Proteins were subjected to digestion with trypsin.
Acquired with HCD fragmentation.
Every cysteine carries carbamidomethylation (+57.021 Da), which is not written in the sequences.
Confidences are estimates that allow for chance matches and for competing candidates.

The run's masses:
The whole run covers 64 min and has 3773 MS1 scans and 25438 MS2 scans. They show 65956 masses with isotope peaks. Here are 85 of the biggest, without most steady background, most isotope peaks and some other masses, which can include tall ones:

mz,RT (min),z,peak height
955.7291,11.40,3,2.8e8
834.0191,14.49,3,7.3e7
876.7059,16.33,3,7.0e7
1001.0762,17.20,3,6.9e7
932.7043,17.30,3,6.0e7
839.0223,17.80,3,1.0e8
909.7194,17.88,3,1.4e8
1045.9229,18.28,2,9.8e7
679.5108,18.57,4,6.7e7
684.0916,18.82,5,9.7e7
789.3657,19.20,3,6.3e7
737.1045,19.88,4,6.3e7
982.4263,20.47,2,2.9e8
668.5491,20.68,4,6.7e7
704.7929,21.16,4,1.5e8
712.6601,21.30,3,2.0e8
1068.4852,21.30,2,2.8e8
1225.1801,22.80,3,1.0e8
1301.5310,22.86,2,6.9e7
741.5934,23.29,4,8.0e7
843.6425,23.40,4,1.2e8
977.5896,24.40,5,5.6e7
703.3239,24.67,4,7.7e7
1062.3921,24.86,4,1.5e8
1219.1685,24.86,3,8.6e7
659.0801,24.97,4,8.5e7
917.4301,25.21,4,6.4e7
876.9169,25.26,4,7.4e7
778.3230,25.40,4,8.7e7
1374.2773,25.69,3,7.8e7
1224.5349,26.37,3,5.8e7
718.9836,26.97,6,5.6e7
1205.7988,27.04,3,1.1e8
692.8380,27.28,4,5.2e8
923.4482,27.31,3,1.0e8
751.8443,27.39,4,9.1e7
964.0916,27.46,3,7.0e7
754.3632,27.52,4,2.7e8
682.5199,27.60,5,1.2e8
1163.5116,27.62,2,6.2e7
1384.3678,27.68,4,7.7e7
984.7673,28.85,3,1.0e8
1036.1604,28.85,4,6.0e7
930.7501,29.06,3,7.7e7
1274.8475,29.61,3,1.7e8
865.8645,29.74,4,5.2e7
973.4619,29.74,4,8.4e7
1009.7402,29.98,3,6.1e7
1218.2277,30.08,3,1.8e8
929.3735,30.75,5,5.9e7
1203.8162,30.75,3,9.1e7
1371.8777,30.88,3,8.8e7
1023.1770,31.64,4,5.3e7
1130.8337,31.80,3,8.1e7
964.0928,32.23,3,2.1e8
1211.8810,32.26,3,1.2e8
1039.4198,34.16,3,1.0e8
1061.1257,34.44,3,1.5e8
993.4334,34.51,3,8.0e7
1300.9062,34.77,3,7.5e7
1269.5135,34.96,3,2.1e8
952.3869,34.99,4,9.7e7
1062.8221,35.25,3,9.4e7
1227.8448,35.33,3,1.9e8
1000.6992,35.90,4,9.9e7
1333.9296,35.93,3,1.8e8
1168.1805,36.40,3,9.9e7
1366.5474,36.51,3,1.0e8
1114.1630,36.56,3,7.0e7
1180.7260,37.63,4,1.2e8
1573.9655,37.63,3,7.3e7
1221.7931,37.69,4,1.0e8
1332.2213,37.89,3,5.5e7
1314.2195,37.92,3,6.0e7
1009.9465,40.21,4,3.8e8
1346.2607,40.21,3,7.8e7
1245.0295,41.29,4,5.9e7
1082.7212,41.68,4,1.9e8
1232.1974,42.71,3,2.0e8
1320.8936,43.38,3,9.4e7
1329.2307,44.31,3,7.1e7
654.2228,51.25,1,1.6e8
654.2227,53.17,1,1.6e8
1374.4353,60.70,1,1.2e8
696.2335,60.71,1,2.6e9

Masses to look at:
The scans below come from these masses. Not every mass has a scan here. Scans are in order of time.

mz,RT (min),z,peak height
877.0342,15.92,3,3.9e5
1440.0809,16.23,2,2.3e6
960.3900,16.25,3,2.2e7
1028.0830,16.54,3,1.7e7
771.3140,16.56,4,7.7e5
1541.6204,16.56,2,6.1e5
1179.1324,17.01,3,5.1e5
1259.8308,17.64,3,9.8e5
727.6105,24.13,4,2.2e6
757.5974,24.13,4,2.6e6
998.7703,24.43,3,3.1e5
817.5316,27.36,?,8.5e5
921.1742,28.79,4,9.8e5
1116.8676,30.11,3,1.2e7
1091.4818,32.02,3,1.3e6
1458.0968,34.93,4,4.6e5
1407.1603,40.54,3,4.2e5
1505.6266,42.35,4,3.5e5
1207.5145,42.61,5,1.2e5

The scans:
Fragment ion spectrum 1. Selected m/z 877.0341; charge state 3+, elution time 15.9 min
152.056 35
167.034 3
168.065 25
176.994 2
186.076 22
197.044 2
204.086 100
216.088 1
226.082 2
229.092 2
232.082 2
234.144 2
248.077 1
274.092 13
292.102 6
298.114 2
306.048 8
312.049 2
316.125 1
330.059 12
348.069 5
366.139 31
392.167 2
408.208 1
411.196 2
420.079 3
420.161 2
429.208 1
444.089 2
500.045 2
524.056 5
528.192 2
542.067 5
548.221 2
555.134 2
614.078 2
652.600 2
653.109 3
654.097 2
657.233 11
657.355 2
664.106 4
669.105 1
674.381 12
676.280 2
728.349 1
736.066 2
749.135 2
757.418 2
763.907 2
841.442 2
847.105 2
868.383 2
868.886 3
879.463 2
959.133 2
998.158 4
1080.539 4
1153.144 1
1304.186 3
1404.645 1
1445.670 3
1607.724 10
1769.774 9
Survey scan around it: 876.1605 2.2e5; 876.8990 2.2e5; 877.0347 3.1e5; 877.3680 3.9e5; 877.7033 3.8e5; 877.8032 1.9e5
Proposed sequence: GGN[Glycan:HexNAc5Hex4NeuAc1]LSVK
ID confidence: 0.90
Peak assignments: 204.086 -> HexNAc; 366.139 -> HexHexNAc; 168.065 -> HexNAc-2H2O; 186.076 -> HexNAc-H2O; 274.092 -> NeuAc-H2O; 674.381 -> Y0; 657.233 -> HexHexNAcNeuAc; 292.102 -> NeuAc; 1080.539 -> Y2; 411.196 -> b5-18; 229.092 -> b3; 528.192 -> Hex2HexNAc; 1404.645 -> Y4; 429.208 -> b5

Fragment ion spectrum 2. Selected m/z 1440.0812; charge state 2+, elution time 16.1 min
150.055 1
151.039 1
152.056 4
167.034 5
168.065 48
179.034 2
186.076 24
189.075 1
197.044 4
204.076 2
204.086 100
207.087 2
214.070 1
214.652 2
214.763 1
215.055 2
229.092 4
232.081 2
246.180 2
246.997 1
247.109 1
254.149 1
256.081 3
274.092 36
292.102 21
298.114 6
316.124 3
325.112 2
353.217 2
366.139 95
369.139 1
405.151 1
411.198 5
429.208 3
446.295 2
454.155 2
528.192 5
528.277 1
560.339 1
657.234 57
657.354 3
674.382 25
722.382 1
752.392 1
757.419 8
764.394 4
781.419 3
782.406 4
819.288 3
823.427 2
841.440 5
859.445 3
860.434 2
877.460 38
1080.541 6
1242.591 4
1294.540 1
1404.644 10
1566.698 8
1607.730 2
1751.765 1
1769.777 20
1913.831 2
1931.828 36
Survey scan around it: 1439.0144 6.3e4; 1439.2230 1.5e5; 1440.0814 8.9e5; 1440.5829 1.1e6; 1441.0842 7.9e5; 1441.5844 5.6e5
Proposed sequence: GGN[Glycan:HexNAc4Hex5NeuAc2]LSVK
ID confidence: 0.90
Peak assignments: 204.086 -> HexNAc; 366.139 -> HexHexNAc; 657.234 -> HexHexNAcNeuAc; 168.065 -> HexNAc-2H2O; 877.460 -> Y1; 274.092 -> NeuAc-H2O; 674.382 -> Y0; 186.076 -> HexNAc-H2O; 292.102 -> NeuAc; 1404.644 -> Y4; 1566.698 -> Y5; 1080.541 -> Y2; 411.198 -> b5-18; 528.192 -> Hex2HexNAc; 1242.591 -> Y3; 229.092 -> b3; 429.208 -> b5; 446.295 -> y4; 246.180 -> y2; 528.277 -> b6; 560.339 -> y5

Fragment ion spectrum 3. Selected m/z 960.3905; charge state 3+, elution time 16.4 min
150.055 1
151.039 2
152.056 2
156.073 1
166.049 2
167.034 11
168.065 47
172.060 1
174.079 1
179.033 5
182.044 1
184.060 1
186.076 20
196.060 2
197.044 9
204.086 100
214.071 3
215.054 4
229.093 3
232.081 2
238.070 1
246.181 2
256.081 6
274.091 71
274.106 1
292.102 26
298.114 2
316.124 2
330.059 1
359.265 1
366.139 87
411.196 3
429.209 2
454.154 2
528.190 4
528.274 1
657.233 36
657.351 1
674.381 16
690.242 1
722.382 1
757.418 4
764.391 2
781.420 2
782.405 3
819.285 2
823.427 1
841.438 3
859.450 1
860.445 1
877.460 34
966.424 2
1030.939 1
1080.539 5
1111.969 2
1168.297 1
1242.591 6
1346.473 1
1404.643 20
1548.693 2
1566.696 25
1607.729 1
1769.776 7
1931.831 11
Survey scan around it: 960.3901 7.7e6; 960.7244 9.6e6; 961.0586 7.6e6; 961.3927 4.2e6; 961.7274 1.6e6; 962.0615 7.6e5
Proposed sequence: GGN[Glycan:HexNAc4Hex5NeuAc2]LSVK
ID confidence: 0.90
Peak assignments: 204.086 -> HexNAc; 366.139 -> HexHexNAc; 274.091 -> NeuAc-H2O; 168.065 -> HexNAc-2H2O; 657.233 -> HexHexNAcNeuAc; 877.460 -> Y1; 292.102 -> NeuAc; 1566.696 -> Y5; 1404.643 -> Y4; 186.076 -> HexNAc-H2O; 674.381 -> Y0; 1242.591 -> Y3; 1080.539 -> Y2; 528.190 -> Hex2HexNAc; 229.093 -> b3; 411.196 -> b5-18; 246.181 -> y2; 429.209 -> b5; 528.274 -> b6

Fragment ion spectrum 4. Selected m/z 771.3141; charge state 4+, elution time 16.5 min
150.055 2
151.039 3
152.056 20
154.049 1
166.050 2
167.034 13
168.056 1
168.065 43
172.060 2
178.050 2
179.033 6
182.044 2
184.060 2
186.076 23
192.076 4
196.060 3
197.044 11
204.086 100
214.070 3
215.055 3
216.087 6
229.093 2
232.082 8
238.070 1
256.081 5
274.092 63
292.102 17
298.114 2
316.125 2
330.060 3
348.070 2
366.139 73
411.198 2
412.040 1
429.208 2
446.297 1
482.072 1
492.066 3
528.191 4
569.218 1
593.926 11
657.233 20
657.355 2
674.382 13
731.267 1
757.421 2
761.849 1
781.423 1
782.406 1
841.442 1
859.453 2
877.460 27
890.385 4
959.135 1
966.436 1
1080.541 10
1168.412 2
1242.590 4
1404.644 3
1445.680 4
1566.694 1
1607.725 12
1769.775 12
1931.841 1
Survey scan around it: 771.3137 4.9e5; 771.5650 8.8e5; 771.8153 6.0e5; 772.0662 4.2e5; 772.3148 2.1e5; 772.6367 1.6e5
Proposed sequence: GGN[Glycan:HexNAc5Hex5NeuAc2]LSVK
ID confidence: 0.90
Peak assignments: 204.086 -> HexNAc; 366.139 -> HexHexNAc; 274.092 -> NeuAc-H2O; 168.065 -> HexNAc-2H2O; 877.460 -> Y1; 186.076 -> HexNAc-H2O; 657.233 -> HexHexNAcNeuAc; 292.102 -> NeuAc; 674.382 -> Y0; 1080.541 -> Y2; 1242.590 -> Y3; 528.191 -> Hex2HexNAc; 1404.644 -> Y4; 229.093 -> b3; 411.198 -> b5-18; 429.208 -> b5; 1566.694 -> Y5; 446.297 -> y4

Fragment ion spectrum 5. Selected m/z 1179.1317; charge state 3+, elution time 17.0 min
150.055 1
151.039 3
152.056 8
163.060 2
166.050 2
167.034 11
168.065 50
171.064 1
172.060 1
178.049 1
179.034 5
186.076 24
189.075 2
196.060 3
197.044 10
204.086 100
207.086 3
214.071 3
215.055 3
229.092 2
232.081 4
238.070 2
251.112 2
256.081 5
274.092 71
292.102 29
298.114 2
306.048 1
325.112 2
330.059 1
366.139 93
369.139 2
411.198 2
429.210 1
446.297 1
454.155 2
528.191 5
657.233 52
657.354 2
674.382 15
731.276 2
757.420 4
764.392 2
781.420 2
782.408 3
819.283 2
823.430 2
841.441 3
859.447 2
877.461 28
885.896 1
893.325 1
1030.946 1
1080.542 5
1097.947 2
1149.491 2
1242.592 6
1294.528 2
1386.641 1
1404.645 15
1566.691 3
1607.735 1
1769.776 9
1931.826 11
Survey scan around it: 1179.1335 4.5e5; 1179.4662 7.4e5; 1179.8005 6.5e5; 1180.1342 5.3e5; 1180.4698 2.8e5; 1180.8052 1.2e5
Proposed sequence: GGN[Glycan:HexNAc5Hex6NeuAc3]LSVK
ID confidence: 0.90
Peak assignments: 204.086 -> HexNAc; 366.139 -> HexHexNAc; 274.092 -> NeuAc-H2O; 657.233 -> HexHexNAcNeuAc; 168.065 -> HexNAc-2H2O; 292.102 -> NeuAc; 877.461 -> Y1; 186.076 -> HexNAc-H2O; 1404.645 -> Y4; 674.382 -> Y0; 1242.592 -> Y3; 1080.542 -> Y2; 528.191 -> Hex2HexNAc; 1566.691 -> Y5; 229.092 -> b3; 411.198 -> b5-18; 446.297 -> y4; 429.210 -> b5

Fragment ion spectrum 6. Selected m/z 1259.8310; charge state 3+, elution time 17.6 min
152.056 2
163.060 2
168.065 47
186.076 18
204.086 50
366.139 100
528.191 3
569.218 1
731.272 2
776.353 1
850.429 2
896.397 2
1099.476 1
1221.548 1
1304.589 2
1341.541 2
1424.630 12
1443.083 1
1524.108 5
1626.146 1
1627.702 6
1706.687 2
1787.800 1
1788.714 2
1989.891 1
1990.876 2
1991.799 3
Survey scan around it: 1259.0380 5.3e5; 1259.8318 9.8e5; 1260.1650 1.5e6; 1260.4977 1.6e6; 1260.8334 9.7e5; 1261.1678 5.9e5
Proposed sequence: unassigned

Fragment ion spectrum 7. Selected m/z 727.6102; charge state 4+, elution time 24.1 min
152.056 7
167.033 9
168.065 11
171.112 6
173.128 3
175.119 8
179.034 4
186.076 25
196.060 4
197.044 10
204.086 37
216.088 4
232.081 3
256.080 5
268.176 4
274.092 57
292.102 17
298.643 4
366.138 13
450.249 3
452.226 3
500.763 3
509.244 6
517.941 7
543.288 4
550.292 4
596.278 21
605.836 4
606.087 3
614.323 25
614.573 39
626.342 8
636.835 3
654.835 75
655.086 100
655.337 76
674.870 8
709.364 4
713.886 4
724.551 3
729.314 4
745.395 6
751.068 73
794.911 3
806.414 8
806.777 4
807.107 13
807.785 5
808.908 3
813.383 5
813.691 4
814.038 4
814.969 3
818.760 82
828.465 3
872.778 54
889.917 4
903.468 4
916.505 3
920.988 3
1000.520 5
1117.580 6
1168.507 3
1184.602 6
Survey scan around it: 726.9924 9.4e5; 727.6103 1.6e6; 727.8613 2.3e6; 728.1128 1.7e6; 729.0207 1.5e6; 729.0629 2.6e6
Proposed sequence: no peptide assigned

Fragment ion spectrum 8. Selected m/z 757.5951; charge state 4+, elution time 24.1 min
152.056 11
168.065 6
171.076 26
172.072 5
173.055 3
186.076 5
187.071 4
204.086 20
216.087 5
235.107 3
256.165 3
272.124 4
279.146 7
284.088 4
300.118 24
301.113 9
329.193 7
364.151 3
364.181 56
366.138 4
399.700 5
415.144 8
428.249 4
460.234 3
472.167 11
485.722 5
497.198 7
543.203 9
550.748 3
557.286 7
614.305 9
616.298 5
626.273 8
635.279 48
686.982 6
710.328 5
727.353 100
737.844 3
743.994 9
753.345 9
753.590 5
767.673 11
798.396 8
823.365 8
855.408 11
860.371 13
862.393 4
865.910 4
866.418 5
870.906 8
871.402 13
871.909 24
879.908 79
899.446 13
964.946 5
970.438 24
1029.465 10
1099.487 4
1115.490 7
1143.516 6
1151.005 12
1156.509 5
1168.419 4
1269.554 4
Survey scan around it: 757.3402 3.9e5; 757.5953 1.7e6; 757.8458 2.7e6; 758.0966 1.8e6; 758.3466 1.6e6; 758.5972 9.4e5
Proposed sequence: NGEKGET[Phospho]GAPGLKGENGLPGDNGAP[Oxidation]GPMGPR
ID confidence: 0.90
Peak assignments: 727.353 -> y7; 364.181 -> y7^2; 1151.005 -> b24^2; 855.408 -> y9; 767.673 -> b24^3; 743.994 -> b23^3; 301.113 -> b3; 614.305 -> y6; 753.345 -> b15^2; 798.396 -> y8; 1115.490 -> b23^2; 329.193 -> y3; 557.286 -> y5; 279.146 -> y5^2; 686.982 -> b21^3; 399.700 -> y8^2; 172.072 -> b2; 710.328 -> y7-17; 428.249 -> int LKGE; 284.088 -> b3-17; 235.107 -> b5-17^2; 460.234 -> y4

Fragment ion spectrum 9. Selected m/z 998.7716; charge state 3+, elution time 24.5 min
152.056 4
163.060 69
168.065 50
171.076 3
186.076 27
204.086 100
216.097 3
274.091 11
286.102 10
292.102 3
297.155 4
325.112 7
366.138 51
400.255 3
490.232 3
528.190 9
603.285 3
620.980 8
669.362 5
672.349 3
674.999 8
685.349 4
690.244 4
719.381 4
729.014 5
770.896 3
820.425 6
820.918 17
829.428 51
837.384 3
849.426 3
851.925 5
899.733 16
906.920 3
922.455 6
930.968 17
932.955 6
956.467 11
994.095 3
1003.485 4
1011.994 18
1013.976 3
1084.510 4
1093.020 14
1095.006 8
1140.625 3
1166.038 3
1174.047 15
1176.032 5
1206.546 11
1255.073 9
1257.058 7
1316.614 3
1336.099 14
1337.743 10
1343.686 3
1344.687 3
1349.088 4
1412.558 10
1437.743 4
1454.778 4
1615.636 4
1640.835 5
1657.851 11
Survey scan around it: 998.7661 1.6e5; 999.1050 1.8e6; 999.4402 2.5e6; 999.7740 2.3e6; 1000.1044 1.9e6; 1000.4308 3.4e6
Proposed sequence: no confident match

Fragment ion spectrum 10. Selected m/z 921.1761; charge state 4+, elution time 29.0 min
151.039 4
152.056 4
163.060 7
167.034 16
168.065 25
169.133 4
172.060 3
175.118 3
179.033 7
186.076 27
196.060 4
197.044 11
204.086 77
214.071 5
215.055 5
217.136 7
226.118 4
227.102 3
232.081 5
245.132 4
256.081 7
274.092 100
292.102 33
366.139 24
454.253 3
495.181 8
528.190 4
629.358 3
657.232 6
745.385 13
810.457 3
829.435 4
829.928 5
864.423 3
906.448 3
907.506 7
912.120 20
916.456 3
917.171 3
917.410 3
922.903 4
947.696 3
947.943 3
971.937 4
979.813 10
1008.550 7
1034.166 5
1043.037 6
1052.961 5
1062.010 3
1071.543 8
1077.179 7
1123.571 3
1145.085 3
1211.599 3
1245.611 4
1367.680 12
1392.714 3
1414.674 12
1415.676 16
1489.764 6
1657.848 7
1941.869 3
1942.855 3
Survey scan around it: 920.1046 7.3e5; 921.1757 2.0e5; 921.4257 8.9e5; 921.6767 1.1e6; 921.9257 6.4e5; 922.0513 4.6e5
Proposed sequence: none found

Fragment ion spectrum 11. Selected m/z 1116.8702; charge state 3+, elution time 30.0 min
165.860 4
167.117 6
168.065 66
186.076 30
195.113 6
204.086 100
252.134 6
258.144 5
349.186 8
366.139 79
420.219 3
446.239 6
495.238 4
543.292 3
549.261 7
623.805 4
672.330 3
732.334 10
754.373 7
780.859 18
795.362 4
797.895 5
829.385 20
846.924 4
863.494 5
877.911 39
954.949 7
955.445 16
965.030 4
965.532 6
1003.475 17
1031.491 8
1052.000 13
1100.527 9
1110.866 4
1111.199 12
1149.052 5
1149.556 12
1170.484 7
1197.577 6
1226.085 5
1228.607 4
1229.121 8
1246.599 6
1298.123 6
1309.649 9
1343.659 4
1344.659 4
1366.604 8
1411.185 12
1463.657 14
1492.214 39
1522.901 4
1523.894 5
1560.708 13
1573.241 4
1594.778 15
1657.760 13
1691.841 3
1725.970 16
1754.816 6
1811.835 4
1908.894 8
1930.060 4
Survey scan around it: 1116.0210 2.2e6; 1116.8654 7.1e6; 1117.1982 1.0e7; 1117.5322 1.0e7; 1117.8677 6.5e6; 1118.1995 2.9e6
Proposed sequence: no peptide assigned

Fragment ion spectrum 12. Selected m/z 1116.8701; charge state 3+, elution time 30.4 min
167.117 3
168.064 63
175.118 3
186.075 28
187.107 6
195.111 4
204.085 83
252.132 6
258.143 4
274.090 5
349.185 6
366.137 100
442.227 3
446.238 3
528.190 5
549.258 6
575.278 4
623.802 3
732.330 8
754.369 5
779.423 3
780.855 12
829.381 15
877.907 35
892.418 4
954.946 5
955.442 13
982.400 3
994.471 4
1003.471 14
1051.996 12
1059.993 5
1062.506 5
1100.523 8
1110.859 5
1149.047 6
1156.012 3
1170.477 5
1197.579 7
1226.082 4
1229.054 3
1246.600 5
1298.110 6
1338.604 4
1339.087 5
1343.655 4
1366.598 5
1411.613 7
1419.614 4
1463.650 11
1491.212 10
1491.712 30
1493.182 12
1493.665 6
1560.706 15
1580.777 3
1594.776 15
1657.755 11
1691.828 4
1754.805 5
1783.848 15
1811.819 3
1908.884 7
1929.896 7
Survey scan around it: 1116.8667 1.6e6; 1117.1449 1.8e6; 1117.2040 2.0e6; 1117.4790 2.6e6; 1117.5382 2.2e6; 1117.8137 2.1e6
Proposed sequence: no peptide assigned

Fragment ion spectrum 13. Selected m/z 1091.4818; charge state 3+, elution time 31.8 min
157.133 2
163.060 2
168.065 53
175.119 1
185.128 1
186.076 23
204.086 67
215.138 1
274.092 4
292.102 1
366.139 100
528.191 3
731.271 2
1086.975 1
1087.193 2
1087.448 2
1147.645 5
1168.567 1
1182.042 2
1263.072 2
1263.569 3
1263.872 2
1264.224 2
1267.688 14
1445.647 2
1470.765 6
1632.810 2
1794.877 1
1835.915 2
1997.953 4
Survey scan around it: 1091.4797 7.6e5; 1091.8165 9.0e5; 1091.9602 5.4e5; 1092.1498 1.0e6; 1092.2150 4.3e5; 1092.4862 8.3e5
Proposed sequence: unassigned

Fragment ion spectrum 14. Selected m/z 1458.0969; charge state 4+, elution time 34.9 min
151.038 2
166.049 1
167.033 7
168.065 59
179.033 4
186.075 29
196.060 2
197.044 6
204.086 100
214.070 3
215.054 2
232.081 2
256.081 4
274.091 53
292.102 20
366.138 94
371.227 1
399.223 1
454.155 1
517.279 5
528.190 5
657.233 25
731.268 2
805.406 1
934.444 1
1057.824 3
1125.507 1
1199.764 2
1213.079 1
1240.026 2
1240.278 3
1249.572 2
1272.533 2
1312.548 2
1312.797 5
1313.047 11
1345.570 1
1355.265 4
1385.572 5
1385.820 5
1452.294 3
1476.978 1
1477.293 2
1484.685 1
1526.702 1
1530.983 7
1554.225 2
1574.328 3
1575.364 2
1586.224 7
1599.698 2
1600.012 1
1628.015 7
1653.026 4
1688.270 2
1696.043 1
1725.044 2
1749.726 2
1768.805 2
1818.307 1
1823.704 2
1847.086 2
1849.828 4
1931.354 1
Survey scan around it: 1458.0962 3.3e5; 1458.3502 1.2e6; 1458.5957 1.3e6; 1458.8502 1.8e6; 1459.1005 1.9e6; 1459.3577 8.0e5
Proposed sequence: unidentified

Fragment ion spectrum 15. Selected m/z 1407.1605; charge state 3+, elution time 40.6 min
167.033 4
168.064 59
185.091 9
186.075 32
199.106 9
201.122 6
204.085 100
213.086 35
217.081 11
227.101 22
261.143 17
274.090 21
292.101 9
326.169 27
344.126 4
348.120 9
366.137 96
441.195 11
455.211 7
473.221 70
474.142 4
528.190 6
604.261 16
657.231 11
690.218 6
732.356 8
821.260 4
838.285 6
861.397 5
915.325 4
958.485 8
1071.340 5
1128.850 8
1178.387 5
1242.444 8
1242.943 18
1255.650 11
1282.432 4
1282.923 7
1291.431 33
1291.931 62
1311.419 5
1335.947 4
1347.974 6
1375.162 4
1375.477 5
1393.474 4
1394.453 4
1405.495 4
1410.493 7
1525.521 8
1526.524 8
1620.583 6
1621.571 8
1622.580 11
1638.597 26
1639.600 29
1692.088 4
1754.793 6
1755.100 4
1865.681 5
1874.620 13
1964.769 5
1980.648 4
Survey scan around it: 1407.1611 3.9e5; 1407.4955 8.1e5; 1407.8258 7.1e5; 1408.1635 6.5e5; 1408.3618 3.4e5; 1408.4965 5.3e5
Proposed sequence: GYMMDHMGGDEDADLPEVDGADDDS[Phospho]QDS[Phospho]DDEKMPDLE
ID confidence: 0.75
Peak assignments: 473.221 -> y4; 1291.931 -> y22^2 iso1; 1291.431 -> y22^2; 1639.600 -> b15 iso1; 326.169 -> int DLP; 1638.597 -> b15; 1242.943 -> y22-98^2 iso1; 261.143 -> y2; 604.261 -> y5; 441.195 -> int PEVD; 732.356 -> y6; 1242.444 -> y22-98^2; 1128.850 -> y19^2; 1282.923 -> y22-17^2; 455.211 -> y4-18; 1347.974 -> y23^2; 1071.340 -> y18^2; 1178.387 -> y20^2; 861.397 -> y7; 1405.495 -> y24^2; 344.126 -> int MPD; 1282.432 -> y22-18^2

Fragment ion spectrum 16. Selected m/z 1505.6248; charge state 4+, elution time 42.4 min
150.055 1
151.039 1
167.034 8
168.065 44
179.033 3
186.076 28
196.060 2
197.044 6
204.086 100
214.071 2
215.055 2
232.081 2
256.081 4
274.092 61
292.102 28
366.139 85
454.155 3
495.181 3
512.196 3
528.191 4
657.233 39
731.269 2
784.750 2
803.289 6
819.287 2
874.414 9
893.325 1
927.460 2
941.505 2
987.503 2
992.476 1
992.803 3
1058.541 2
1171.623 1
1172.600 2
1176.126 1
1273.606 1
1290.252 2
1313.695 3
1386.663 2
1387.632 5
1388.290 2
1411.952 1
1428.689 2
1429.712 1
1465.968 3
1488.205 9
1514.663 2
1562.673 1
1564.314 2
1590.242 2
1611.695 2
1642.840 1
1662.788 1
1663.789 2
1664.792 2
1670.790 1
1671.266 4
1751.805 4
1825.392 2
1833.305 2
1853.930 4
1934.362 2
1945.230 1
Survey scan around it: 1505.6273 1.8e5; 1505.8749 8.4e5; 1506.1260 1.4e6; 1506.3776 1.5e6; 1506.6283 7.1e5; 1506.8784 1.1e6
Proposed sequence: no confident match

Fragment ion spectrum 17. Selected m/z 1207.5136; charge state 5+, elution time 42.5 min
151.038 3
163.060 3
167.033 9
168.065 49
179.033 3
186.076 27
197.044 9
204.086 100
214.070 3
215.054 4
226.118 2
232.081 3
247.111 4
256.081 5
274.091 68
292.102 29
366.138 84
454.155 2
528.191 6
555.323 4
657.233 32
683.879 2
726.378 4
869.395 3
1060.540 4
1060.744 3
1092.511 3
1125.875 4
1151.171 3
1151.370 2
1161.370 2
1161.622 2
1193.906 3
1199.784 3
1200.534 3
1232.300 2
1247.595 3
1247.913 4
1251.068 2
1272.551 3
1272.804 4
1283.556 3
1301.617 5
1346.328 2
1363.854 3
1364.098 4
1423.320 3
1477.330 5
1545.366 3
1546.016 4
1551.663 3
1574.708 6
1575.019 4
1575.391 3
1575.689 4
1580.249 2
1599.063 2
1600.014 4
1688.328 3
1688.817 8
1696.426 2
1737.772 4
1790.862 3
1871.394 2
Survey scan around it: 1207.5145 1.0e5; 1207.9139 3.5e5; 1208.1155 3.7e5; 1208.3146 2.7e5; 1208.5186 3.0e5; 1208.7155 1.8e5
Proposed sequence: unidentified

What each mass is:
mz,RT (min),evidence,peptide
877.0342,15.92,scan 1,GGN[Glycan:HexNAc5Hex4NeuAc1]LSVK
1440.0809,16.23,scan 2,GGN[Glycan:HexNAc4Hex5NeuAc2]LSVK
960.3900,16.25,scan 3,GGN[Glycan:HexNAc4Hex5NeuAc2]LSVK
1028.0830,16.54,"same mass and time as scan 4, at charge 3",GGN[Glycan:HexNAc5Hex5NeuAc2]LSVK
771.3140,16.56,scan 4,GGN[Glycan:HexNAc5Hex5NeuAc2]LSVK
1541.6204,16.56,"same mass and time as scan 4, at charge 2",GGN[Glycan:HexNAc5Hex5NeuAc2]LSVK
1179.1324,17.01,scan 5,GGN[Glycan:HexNAc5Hex6NeuAc3]LSVK
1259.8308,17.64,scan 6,unknown
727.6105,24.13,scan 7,unknown
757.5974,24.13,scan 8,NGEKGET[Phospho]GAPGLKGENGLPGDNGAP[Oxidation]GPMGPR
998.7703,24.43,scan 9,unknown
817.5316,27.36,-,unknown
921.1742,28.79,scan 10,unknown
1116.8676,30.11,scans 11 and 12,unknown
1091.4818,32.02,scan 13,unknown
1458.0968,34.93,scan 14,unknown
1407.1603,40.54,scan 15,GYMMDHMGGDEDADLPEVDGADDDS[Phospho]QDS[Phospho]DDEKMPDLE (uncertain)
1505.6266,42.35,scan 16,unknown
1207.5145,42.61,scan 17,unknown